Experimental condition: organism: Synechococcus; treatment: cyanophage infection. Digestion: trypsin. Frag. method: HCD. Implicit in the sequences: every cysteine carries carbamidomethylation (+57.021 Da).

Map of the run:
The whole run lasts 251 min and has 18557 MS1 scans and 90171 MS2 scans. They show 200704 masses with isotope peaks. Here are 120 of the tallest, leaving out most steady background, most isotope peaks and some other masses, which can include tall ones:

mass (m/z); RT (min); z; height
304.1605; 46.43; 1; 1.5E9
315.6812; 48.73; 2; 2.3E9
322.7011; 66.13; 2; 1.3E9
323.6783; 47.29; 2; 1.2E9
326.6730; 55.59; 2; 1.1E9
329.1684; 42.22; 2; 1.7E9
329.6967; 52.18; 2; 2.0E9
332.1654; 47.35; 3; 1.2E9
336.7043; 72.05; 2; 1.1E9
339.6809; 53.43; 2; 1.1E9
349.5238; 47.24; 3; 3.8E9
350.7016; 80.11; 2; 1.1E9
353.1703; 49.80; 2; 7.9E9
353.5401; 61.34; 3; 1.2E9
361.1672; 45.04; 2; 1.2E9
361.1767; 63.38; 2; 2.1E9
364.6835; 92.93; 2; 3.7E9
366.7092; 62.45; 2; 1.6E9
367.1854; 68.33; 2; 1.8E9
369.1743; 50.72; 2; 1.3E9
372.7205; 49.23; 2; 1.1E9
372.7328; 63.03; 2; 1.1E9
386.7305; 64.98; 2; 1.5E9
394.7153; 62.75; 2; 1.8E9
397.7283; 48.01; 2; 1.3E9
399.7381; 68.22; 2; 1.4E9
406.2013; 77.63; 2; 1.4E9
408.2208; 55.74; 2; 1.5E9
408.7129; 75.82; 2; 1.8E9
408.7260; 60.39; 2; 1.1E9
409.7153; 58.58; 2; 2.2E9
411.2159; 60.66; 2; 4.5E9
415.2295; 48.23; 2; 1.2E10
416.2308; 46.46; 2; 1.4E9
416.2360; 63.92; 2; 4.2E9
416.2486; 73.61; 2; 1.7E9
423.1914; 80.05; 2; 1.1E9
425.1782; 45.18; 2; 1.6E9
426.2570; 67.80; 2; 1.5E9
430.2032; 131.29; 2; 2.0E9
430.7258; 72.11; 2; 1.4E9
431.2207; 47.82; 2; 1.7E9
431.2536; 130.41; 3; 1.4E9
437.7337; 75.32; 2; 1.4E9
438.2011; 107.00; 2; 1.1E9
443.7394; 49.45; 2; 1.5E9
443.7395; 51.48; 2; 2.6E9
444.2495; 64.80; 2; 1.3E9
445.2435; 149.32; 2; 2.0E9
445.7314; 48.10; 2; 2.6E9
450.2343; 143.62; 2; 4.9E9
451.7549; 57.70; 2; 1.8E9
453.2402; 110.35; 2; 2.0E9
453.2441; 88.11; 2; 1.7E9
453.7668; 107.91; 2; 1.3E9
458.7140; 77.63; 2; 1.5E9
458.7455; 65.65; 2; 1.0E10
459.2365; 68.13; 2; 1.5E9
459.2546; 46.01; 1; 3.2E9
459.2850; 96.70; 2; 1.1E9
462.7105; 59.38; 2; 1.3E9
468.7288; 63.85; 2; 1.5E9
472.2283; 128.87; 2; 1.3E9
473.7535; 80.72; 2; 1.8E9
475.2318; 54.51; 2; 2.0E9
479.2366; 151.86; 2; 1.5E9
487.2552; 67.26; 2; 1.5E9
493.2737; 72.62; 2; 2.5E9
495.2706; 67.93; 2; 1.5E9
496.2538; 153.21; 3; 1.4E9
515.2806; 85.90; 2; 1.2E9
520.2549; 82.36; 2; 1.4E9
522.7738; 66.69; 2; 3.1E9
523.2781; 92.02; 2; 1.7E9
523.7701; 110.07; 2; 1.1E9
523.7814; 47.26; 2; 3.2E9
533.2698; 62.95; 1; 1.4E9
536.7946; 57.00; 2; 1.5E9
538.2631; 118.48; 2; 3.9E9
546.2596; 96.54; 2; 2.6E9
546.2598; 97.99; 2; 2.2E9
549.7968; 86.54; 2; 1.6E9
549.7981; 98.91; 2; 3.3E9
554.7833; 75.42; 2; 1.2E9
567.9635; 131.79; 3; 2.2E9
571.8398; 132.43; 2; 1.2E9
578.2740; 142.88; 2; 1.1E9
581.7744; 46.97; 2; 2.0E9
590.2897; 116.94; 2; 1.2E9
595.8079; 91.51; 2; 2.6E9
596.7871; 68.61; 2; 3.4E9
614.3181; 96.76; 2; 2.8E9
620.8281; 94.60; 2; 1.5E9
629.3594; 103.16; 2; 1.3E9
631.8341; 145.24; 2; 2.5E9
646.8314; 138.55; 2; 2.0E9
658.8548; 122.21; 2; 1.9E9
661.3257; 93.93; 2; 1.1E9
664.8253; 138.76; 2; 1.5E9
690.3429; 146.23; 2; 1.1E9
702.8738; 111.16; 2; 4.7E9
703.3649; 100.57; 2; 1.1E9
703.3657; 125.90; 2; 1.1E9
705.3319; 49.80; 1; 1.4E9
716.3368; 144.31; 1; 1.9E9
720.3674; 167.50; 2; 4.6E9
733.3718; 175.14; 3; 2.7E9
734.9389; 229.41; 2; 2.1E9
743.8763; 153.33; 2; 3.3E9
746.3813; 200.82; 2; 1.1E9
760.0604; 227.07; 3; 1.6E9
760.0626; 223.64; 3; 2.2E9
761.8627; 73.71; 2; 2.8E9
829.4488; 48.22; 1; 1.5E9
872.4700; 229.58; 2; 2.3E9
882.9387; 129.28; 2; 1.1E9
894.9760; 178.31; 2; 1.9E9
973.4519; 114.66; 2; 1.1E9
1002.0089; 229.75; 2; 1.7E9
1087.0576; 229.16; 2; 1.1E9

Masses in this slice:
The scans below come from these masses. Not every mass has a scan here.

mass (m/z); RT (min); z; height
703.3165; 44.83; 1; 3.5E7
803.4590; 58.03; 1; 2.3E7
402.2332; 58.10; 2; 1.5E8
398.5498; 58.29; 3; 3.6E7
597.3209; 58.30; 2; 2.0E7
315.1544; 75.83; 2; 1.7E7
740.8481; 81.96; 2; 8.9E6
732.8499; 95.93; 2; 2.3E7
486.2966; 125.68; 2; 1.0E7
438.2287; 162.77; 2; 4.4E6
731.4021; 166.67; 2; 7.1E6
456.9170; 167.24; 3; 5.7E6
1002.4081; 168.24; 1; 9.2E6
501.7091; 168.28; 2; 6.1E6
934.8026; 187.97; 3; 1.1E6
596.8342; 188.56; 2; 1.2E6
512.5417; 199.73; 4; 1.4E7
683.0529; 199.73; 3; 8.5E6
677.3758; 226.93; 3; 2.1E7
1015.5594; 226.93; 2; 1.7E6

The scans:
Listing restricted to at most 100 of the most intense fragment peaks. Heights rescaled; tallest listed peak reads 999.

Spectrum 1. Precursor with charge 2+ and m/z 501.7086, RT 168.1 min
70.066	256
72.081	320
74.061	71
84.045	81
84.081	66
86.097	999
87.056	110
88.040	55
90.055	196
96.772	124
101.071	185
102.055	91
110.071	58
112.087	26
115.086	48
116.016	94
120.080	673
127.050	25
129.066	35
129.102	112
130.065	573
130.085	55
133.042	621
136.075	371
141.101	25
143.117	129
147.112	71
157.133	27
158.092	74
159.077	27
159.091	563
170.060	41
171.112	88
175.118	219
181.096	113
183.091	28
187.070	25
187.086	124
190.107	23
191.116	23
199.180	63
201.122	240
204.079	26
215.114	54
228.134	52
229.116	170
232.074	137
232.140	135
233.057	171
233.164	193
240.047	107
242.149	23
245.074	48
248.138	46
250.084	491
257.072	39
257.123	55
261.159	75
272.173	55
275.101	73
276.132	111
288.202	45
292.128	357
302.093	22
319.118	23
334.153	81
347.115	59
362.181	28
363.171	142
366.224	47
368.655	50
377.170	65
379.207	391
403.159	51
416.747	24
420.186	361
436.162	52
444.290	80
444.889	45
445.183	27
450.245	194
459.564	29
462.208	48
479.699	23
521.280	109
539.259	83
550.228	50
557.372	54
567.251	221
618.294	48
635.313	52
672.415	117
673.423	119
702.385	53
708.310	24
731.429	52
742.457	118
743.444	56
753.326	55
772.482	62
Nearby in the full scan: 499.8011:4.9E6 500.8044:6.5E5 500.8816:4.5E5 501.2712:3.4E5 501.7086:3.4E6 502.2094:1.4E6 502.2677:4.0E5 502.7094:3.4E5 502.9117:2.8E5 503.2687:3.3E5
Candidate sequences:
1) YQQFWCA - 0.95
Matched peaks: F immonium 120.080, C(cam) immonium 133.042, W immonium 159.091, y2 250.084, Y immonium 136.075, b3 420.186, b2 292.128, b4 567.251, y1 90.055, Q immonium 101.071, y2-H2O 232.074, a4 539.259, Q-NH3 immonium 84.045, b2-NH3 275.101, b5 753.326, y3 436.162, b3-NH3 403.159, b4-NH3 550.228, QFW internal 462.208

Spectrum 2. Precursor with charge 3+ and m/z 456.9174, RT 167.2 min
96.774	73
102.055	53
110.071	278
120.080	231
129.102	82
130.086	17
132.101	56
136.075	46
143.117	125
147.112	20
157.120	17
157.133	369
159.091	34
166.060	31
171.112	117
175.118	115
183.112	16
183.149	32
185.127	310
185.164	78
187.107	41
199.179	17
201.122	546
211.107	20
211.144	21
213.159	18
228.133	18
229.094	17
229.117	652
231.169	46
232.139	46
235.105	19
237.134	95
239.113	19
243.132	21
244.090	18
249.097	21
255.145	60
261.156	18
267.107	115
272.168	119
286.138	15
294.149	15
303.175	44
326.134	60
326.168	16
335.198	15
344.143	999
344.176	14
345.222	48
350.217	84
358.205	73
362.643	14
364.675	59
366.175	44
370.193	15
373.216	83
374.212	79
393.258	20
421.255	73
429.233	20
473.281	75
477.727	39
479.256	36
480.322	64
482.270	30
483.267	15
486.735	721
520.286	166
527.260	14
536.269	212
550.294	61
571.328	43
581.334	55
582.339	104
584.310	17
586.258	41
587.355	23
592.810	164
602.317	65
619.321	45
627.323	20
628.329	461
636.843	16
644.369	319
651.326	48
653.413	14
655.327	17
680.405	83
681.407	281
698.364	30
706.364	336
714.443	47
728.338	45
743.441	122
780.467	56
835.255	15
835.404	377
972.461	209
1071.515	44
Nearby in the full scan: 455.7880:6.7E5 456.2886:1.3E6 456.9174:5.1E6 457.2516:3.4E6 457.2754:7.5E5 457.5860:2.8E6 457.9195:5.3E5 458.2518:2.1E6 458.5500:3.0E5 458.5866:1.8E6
Candidate sequences:
1) IALVHEWFTPR - 0.99
Matched peaks: y7^2+ 486.735, y10^2+ 628.329, y6 835.404, a2 157.133, y5 706.364, b2 185.127, H immonium 110.071, F immonium 120.080, y8^2+ 536.269, y7 972.461, y4 520.286, y9^2+ 592.810, y2 272.168, y1 175.118, HE internal 267.107, VH internal 237.134, LVH internal 350.217, y3 373.216, LV-CO internal 185.164, ALVH internal 421.255, y2-NH3 255.145, E immonium 102.055, y10-H2O^2+ 619.321, VHE internal 366.175, y7-H2O^2+ 477.727, LVHE internal 479.256, W immonium 159.091, HE-H2O internal 249.097, HE-CO internal 239.113, LV internal 213.159, y8-H2O^2+ 527.260

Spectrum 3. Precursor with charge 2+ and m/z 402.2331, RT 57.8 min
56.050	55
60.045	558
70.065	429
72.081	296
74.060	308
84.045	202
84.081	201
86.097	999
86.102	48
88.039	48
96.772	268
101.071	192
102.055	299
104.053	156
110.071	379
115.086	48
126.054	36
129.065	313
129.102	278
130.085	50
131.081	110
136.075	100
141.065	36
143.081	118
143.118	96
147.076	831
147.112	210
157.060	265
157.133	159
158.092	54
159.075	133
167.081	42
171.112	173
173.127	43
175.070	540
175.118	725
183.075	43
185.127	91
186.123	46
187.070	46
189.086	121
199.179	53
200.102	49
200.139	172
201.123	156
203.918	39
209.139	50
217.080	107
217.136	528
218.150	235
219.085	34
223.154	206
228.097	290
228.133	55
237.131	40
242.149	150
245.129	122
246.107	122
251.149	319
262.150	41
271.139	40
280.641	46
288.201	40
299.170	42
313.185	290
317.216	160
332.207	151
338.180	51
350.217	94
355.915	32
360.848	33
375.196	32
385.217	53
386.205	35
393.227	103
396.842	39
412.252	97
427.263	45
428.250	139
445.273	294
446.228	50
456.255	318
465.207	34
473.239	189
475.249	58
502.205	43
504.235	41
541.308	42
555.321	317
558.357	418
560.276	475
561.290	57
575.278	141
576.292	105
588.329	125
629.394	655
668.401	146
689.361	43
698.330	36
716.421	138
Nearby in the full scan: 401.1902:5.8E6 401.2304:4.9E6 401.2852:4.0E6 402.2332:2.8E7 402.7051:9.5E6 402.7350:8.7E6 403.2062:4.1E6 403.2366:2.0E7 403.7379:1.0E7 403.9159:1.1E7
Candidate sequences:
1) SSAIQVAK - 0.99
Matched peaks: L/I immonium 86.097, a2 147.076, y6 629.394, a1 60.045, b2 175.070, y5 558.357, V immonium 72.081, y4 445.273, AIQ internal 313.185, b3-H2O 228.097, y1-H2O 129.102, b2-H2O 157.060, y2 218.150, y1 147.112, Q-NH3 immonium 84.045, K-NH3 immonium 84.081, Q immonium 101.071, y2-H2O 200.139, y3 317.216, y2-NH3 201.123, y4-NH3 428.250, y7 716.421, b3 246.107, prec-H2O^2+ 393.227, AIQV internal 412.252, y1-NH3 130.085, y4-H2O 427.263, QVA internal 299.170

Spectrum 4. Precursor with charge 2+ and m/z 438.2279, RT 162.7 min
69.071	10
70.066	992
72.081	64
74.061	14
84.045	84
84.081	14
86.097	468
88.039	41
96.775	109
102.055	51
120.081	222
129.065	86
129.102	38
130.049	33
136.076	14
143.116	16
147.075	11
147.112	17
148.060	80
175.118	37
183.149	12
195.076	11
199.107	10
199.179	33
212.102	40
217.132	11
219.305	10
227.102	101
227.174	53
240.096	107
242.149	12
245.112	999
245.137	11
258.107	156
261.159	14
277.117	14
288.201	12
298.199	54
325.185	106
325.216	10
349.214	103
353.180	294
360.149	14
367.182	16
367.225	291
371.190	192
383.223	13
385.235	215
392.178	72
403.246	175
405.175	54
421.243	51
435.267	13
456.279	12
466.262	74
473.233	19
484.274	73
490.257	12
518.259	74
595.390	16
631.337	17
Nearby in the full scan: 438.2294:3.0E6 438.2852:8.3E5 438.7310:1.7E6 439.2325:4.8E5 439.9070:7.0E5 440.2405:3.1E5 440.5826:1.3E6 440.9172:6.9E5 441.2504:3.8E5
Candidate sequences:
1) EQLIFPE - 0.45
2) EQIIFPE - 0.45
Matched peaks, assuming the first: y2 245.112, P immonium 70.066, L/I immonium 86.097, b3-H2O 353.180, F immonium 120.081, b3 371.190, b2 258.107, b2-H2O 240.096, y2-H2O 227.102, E-H2O immonium 84.045, y1 148.060, b4-H2O 466.262, b4 484.274, y3 392.178, LI internal 227.174, a1 102.055, y1-H2O 130.049, LI-CO internal 199.179, b5 631.337, IF internal 261.159, QL internal 242.149, a4 456.279

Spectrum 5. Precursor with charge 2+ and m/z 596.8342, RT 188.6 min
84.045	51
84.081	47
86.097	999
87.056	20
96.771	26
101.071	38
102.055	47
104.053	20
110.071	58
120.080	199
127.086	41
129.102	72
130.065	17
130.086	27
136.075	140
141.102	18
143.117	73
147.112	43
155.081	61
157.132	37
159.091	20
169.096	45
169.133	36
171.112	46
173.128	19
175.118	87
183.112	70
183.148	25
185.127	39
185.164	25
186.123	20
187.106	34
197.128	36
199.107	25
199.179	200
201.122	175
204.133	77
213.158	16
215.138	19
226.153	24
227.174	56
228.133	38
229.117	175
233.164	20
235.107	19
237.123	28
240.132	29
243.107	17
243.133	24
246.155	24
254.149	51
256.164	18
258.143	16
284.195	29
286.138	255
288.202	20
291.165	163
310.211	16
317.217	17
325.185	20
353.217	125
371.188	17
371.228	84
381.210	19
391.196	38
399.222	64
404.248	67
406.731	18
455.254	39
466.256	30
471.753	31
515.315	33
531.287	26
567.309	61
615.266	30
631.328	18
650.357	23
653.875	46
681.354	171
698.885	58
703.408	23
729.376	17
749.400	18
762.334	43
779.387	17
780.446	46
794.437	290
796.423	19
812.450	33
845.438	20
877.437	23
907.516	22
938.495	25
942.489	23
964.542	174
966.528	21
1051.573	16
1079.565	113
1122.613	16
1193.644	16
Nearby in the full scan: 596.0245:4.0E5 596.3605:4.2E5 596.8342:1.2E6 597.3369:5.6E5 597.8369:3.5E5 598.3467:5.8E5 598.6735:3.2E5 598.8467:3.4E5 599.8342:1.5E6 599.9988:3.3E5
Candidate sequences:
1) LDGLLNYISGK - 0.90
Matched peaks: L/I immonium 86.097, y7 794.437, b3 286.138, LL-CO internal 199.179, b2 229.117, a2 201.122, y9 964.542, y6 681.354, y3 291.165, Y immonium 136.075, y10 1079.565, a4 371.228, y2 204.133, GL-CO internal 143.117, y1-H2O 129.102, y4 404.248, b4 399.222, y5 567.309, LL internal 227.174, K-NH3 immonium 84.081, GL internal 171.112, y1 147.112, LNY internal 391.196, LN internal 228.133, y2-NH3 187.106, GLL internal 284.195, y1-NH3 130.086, y10-H2O^2+ 531.287, y8 907.516, N immonium 87.056, y2-H2O 186.123, b4-H2O 381.210, a3 258.143

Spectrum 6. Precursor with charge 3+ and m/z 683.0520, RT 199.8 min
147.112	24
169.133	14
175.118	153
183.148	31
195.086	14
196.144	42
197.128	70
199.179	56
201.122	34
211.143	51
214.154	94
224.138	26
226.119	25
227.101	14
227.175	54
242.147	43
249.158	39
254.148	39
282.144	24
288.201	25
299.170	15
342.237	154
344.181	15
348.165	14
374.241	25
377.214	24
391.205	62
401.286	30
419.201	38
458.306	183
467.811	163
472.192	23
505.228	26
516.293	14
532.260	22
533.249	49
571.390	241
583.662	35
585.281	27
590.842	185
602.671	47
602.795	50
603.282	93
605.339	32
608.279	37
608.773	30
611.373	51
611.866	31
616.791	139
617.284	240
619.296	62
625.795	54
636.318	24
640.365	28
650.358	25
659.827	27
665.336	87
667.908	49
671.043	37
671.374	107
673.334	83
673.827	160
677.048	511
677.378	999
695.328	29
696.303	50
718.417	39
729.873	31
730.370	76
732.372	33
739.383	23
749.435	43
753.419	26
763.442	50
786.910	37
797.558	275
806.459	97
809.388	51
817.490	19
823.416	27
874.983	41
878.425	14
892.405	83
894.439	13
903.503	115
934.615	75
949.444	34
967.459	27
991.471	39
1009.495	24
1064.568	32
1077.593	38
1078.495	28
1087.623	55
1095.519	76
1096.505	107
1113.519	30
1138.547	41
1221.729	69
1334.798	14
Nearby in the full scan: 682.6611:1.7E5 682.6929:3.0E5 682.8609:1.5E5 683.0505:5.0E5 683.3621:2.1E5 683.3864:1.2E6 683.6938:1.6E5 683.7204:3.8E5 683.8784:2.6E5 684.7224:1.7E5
Candidate sequences:
1) QLGHNYIGTEHLLLGLIR - 0.99
Matched peaks: prec-NH3^3+ 677.378, prec-H2O^3+ 677.048, y7 797.558, y5 571.390, b11-NH3^2+ 617.284, y4 458.306, y8^2+ 467.811, b12-NH3^2+ 673.827, y1 175.118, b11-H2O^2+ 616.791, y16^2+ 903.503, b10-NH3 1096.505, y14^2+ 806.459, a2 214.154, b12-H2O^2+ 673.334, b13-NH3^2+ 730.370, b10-H2O 1095.519, y8 934.615, y11 1221.729, LL-CO internal 199.179, b11^2+ 625.795, LL internal 227.175, y11^2+ 611.373, b7-NH3 809.388, b6-NH3 696.303, b5-NH3 533.249, y12^2+ 667.908, y16^3+ 602.671, y13^2+ 749.435, b2 242.147, y15^2+ 874.983, b4-NH3 419.201, b14-NH3^2+ 786.910, y15^3+ 583.662, b13-H2O^2+ 729.873, b10 1113.519, y3 401.286, b6-H2O 695.328, y17^3+ 640.365, b9-NH3 967.459, b2-H2O 224.138, y2 288.201, b3-NH3 282.144, GHNY internal 472.192, b5-H2O 532.260, b3 299.170, y12 1334.798, GH internal 195.086, b6-H2O^2+ 348.165

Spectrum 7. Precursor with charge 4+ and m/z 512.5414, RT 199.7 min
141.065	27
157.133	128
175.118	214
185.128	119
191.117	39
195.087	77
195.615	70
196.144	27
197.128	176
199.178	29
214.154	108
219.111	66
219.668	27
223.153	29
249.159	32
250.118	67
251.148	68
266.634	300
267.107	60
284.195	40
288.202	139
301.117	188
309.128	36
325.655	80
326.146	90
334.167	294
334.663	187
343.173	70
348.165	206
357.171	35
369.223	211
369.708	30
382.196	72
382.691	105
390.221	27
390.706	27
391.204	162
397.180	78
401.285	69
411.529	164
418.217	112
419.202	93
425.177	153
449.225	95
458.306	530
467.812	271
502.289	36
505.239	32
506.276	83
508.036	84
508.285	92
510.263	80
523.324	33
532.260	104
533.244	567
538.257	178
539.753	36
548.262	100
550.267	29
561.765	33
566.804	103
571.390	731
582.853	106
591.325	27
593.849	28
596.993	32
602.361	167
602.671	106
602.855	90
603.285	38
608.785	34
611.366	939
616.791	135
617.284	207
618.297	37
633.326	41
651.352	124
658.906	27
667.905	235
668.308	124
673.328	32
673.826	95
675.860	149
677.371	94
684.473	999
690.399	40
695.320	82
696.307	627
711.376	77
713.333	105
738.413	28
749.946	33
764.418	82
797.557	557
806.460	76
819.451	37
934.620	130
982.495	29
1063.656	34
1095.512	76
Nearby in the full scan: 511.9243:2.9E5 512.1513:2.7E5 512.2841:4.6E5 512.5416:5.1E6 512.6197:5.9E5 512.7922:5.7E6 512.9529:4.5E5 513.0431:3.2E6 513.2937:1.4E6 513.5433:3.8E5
The same neutral mass as scan 6, in a different charge state and at about the same time. Shared peaks include scan 6's y5, y7, y8, y8^2+, y11^2+, y12^2+, y14^2+ and y16^3+.
Candidate sequences:
1) QLGHNYIGTEHLLLGLIR - 0.99
Matched peaks: y6 684.473, y11^2+ 611.366, y5 571.390, b6-NH3 696.307, b5-NH3 533.244, y7 797.557, y4 458.306, b5-H2O^2+ 266.634, y8^2+ 467.812, y12^2+ 667.905, y1 175.118, b11-NH3^2+ 617.284, b6-H2O^2+ 348.165, y11-H2O^2+ 602.361, GTEH internal 425.177, y2 288.202, b11-H2O^2+ 616.791, y8 934.620, b4-H2O 418.217, a2 214.154, y16^3+ 602.671, y10^2+ 582.853, b6 713.333, b5-H2O 532.260, b10-H2O^2+ 548.262, b12-NH3^2+ 673.826, b4-NH3 419.202, prec-NH3^4+ 508.285, y11-NH3^2+ 602.855, prec-H2O^4+ 508.036, b6-H2O 695.320, GH internal 195.087, y14^2+ 806.460, b10-H2O 1095.512, y3 401.285, HL internal 251.148, EH internal 267.107, LLG internal 284.195, GHN internal 309.128, b6^2+ 357.171, y9 1063.656, y9-H2O^2+ 523.324, b12-H2O^2+ 673.328, b5 550.267, HL-CO internal 223.153, y12-H2O^2+ 658.906

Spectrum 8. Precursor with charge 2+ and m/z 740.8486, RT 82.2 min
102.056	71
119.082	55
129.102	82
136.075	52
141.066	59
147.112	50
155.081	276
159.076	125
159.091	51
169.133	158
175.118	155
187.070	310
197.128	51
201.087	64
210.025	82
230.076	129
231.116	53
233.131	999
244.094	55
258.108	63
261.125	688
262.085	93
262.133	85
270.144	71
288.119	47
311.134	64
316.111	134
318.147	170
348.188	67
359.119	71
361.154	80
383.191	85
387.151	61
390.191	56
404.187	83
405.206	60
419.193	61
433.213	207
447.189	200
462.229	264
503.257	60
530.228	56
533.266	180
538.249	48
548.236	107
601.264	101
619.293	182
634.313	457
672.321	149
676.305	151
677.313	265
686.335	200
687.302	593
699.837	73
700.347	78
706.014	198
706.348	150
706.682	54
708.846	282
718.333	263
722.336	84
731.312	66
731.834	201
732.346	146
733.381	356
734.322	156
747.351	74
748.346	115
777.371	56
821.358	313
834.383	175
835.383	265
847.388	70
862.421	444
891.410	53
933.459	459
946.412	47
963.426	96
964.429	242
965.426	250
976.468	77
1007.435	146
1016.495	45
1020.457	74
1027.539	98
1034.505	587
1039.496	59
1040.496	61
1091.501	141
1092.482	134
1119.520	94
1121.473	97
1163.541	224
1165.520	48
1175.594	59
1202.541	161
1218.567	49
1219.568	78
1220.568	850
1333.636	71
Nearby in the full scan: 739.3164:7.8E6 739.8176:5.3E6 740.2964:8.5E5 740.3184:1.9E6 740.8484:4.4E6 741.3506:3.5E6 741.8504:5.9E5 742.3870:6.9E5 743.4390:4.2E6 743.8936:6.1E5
Candidate sequences: no peptide assigned

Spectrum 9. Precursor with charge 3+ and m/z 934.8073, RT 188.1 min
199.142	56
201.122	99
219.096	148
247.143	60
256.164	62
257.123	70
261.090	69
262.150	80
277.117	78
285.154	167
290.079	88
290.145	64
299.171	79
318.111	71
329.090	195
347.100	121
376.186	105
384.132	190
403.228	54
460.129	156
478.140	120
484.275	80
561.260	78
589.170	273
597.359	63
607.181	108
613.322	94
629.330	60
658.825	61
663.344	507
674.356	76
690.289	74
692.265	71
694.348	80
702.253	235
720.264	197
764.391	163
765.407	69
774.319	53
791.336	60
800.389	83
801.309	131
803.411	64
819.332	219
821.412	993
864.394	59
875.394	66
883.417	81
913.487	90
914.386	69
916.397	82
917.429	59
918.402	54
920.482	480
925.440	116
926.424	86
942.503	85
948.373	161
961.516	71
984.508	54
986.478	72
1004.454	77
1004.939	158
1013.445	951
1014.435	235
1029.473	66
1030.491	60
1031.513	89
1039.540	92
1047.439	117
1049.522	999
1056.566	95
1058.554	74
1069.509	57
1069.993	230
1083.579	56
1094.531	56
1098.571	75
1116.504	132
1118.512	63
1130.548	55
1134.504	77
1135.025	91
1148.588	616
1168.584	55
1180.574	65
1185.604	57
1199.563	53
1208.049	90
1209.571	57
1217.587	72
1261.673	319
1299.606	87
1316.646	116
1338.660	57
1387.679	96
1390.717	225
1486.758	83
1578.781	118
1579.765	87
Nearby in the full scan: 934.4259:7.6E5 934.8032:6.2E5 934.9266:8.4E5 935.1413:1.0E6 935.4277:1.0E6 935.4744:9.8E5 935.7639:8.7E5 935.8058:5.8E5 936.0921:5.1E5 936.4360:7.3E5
Candidate sequences:
1) VVGIDLGTTNSCVAVMEGGKPTVIANAE - 0.90
Matched peaks: y2 219.096, b13 1316.646, b14 1387.679, y11 1056.566, b11-H2O 1039.540, b13-NH3 1299.606, b15 1486.758, b5 484.275, b12 1217.587, b20-NH3^2+ 986.478, b6 597.359, b3 256.164, y13^2+ 658.825, y12 1185.604, b2 199.142, y22-H2O^2+ 1094.531, y12-NH3 1168.584, b12-H2O 1199.563

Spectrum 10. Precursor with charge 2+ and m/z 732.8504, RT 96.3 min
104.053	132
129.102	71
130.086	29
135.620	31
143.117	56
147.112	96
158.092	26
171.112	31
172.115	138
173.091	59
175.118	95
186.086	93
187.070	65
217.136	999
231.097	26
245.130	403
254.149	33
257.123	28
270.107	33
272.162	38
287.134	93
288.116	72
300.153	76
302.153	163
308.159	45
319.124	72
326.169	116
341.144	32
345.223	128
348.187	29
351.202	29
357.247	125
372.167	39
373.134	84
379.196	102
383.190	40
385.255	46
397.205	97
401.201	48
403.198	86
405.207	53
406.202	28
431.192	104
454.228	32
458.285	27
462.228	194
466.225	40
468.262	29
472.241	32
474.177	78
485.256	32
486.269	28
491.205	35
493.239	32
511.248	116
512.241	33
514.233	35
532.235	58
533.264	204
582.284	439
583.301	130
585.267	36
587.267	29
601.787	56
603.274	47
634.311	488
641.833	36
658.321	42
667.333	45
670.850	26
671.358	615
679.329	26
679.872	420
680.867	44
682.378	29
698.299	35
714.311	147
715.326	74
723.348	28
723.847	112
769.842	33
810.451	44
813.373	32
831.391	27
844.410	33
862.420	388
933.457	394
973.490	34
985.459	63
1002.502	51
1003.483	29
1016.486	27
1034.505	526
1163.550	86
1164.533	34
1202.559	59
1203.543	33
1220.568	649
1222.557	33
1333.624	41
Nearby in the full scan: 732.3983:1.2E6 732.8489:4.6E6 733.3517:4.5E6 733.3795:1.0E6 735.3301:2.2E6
Candidate sequences: unknown

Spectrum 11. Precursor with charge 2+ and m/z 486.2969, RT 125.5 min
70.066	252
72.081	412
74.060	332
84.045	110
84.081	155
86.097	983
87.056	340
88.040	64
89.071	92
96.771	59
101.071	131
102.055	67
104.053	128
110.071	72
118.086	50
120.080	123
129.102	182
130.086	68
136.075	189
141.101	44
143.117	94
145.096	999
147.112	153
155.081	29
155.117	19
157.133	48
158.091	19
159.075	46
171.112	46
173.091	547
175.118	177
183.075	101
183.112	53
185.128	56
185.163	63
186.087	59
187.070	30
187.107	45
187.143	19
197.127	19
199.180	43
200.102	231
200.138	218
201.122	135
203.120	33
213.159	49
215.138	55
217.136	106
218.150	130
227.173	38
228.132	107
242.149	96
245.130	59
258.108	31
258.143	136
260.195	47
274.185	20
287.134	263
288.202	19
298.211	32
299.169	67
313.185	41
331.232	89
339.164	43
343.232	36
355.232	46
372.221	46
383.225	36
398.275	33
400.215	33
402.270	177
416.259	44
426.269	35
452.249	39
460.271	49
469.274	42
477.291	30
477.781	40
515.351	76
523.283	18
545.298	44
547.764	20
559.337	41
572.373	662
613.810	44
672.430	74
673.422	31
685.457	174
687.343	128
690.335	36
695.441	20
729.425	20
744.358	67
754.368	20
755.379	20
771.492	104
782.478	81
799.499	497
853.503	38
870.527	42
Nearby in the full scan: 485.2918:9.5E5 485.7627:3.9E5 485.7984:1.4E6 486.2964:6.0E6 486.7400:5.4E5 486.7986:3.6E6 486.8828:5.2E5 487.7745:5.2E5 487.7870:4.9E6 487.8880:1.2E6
Candidate sequences:
1) TANLGIALAK - 0.99
Matched peaks: a2 145.096, L/I immonium 86.097, y6 572.373, b2 173.091, y8 799.499, N immonium 87.056, a1 74.060, b3 287.134, y2-H2O 200.138, y1-H2O 129.102, y4 402.270, y7 685.457, K-NH3 immonium 84.081, y1 147.112, y2-NH3 201.122, y2 218.150, NL internal 228.132, GIA internal 242.149, LG-CO internal 143.117, y3 331.232, y8-NH3 782.478, y5 515.351, y1-NH3 130.086, ANL internal 299.169, AN internal 186.087, IA internal 185.128, IA-CO internal 157.133, LG internal 171.112, a4 372.221, LGIA internal 355.232, prec-NH3^2+ 477.781, y9-NH3 853.503, y7^2+ 343.232, b4 400.215, IAL internal 298.211, prec-H2O^2+ 477.291, b2-H2O 155.081, AN-CO internal 158.091

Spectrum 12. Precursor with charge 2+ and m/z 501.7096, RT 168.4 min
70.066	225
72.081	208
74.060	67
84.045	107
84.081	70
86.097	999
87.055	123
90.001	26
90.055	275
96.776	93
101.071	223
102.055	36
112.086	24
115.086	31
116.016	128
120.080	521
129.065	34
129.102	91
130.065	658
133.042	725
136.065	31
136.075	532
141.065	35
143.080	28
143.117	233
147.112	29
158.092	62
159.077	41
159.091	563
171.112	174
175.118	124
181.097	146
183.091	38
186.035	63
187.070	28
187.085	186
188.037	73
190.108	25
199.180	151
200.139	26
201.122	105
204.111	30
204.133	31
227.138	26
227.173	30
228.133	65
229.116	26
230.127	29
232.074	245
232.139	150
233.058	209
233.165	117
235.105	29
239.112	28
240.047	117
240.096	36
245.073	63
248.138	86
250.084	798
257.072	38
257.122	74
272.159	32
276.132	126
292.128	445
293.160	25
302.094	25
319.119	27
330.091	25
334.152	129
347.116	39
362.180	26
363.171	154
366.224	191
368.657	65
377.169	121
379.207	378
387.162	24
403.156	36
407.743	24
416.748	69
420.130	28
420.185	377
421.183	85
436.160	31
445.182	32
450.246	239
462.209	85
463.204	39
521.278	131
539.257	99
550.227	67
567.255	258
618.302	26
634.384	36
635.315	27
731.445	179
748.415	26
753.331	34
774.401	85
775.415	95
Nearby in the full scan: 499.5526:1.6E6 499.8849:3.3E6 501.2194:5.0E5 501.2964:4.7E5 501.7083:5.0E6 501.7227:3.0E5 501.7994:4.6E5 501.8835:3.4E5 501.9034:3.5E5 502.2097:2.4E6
The same precursor as scan 1 and at about the same time. Shared peaks include scan 1's b2, b3, b4, b5, y1, y2 and y3.
Candidate sequences:
1) YQQFWCA - 0.95
Matched peaks: y2 250.084, C(cam) immonium 133.042, W immonium 159.091, Y immonium 136.075, F immonium 120.080, b2 292.128, b3 420.185, y1 90.055, b4 567.255, y2-H2O 232.074, Q immonium 101.071, Q-NH3 immonium 84.045, a4 539.257, QFW internal 462.209, b4-NH3 550.227, b3-NH3 403.156, b5 753.331, y3 436.160

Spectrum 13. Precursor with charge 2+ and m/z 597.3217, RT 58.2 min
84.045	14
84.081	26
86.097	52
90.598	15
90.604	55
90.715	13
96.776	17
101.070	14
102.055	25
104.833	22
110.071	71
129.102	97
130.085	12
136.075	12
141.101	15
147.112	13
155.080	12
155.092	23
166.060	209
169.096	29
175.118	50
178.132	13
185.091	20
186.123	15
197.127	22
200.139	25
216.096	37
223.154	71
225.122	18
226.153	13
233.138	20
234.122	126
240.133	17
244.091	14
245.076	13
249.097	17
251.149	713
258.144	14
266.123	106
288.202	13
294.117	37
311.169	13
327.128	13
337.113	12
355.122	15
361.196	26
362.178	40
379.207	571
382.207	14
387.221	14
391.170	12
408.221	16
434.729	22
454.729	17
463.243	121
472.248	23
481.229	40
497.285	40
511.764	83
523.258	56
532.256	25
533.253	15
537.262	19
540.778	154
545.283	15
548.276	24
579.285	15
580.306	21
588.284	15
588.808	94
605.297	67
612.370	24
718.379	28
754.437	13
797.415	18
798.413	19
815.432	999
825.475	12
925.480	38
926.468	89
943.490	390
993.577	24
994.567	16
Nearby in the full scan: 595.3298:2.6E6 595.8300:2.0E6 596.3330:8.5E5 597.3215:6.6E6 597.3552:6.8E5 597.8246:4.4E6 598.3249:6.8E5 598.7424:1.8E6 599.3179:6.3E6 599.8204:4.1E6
Candidate sequences:
1) IHQPLGGTSQR - 0.99
Matched peaks: y8 815.432, b2 251.149, b3 379.207, y9 943.490, y10^2+ 540.778, y9-H2O^2+ 463.243, HQ internal 266.123, prec-NH3^2+ 588.808, y9-NH3 926.468, H immonium 110.071, a2 223.154, y6 605.297, L/I immonium 86.097, y1 175.118, b3-NH3 362.178, y9-H2O 925.480, SQ internal 216.096, y7 718.379, b3-H2O 361.196, y5 548.276, y9^2+ 472.248, b2-H2O 233.138, y8-NH3 798.413, y8-H2O 797.415, y8^2+ 408.221, Q immonium 101.070, Q-NH3 immonium 84.045

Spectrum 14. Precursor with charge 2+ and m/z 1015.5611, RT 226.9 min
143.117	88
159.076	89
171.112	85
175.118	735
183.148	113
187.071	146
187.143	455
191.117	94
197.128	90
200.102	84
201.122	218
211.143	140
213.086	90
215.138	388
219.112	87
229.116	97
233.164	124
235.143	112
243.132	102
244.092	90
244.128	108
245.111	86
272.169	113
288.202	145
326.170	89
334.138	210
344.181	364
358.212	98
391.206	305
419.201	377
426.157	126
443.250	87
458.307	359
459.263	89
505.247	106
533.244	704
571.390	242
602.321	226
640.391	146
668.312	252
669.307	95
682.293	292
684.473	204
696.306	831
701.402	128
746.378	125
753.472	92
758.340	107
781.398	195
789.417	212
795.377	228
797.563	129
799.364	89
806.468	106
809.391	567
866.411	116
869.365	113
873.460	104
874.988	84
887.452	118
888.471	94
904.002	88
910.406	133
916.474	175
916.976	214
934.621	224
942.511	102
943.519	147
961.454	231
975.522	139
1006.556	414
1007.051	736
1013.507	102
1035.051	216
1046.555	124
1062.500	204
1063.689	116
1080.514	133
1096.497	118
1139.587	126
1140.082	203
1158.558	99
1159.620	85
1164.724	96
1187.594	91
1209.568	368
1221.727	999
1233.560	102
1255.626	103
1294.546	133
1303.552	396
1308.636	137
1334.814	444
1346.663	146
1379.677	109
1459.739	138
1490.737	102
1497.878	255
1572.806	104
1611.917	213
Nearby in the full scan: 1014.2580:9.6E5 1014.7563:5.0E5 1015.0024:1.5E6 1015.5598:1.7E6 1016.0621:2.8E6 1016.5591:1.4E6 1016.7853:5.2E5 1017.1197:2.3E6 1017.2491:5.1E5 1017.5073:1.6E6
Against scan 6, the neutral mass is about 17.03 Da lighter. Shared peaks include that scan's y4, y5, y7, y8, y11, y12, y14^2+ and y15^2+. Moved by the same mass: scan 6's b10 to 1096.497.
Candidate sequences:
1) [Gln->pyro-Glu]-QLGHNYIGTEHLLLGLIR - 0.99
Matched peaks: y11 1221.727, b6 696.306, prec-NH3^2+ 1007.051, y1 175.118, b5 533.244, b7 809.391, y12 1334.814, prec-H2O^2+ 1006.556, b4 419.201, y4 458.307, a4 391.206, y13 1497.878, a6 668.312, y5 571.390, y8 934.621, y14 1611.917, y6 684.473, a7 781.398, y2 288.202, b13 1459.739, y7 797.563, b10 1096.497, b8 866.411, y14^2+ 806.468, a5 505.247, b14 1572.806, b11 1233.560, a2 197.128, GT internal 159.076, LG-CO internal 143.117, LG internal 171.112, y15^2+ 874.988

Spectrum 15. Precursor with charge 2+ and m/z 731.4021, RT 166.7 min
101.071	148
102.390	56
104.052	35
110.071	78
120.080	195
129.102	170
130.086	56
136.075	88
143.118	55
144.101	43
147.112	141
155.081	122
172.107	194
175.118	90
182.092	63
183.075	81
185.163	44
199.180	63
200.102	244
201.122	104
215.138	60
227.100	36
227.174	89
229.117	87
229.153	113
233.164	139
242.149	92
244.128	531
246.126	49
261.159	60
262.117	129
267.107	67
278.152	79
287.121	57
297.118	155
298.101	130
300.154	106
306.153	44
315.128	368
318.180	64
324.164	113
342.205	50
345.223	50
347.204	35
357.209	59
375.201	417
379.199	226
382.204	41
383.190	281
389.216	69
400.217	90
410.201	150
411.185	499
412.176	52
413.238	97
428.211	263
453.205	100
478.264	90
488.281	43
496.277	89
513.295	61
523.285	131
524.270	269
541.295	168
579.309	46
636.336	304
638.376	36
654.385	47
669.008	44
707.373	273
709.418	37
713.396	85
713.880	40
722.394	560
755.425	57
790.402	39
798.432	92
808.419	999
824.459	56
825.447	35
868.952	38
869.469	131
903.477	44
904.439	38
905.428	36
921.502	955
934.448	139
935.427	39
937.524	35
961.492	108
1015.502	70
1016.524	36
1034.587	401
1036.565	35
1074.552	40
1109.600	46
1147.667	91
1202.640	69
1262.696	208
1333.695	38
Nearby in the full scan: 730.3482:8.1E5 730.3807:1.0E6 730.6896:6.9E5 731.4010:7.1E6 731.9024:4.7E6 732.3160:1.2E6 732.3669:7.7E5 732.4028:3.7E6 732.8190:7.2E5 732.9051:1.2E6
Candidate sequences:
1) QADLLITAGTVTMK - 0.99
Matched peaks: y8 808.419, y9 921.502, prec-H2O^2+ 722.394, b4-NH3 411.185, y10 1034.587, b3 315.128, y6 636.336, y7 707.373, b5-NH3 524.270, b4 428.211, b2 200.102, y3 379.199, y12 1262.696, a2 172.107, y1-H2O 129.102, b5 541.295, b3-H2O 297.118, b4-H2O 410.201, a1 101.071, y1 147.112, b5-H2O 523.285, b3-NH3 298.101, ADL internal 300.154, TV internal 201.122, ADLL internal 413.238, y11 1147.667, a4 400.217, y4 478.264, LL internal 227.174, DL internal 229.117, b2-NH3 183.075, y2 278.152, b2-H2O 182.092, LL-CO internal 199.180, IT internal 215.138, b7 755.425, y1-NH3 130.086, b6 654.385, y5 579.309, y8-H2O 790.402, M immonium 104.052

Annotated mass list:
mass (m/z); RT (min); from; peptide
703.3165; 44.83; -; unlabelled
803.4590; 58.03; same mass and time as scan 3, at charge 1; SSAIQVAK
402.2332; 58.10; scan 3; SSAIQVAK
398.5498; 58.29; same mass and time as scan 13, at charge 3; IHQPLGGTSQR
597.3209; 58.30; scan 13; IHQPLGGTSQR
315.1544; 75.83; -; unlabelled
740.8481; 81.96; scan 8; unlabelled
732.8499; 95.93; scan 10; unlabelled
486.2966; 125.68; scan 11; TANLGIALAK
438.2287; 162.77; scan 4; EQLIFPE (I or L uncertain)
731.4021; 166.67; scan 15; QADLLITAGTVTMK
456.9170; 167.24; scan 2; IALVHEWFTPR
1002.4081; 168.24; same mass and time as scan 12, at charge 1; YQQFWCA
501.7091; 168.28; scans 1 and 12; YQQFWCA
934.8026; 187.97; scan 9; VVGIDLGTTNSCVAVMEGGKPTVIANAE
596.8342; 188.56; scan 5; LDGLLNYISGK
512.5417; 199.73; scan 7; QLGHNYIGTEHLLLGLIR
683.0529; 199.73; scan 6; QLGHNYIGTEHLLLGLIR
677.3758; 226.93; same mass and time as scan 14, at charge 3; [Gln->pyro-Glu]-QLGHNYIGTEHLLLGLIR
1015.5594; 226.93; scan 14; [Gln->pyro-Glu]-QLGHNYIGTEHLLLGLIR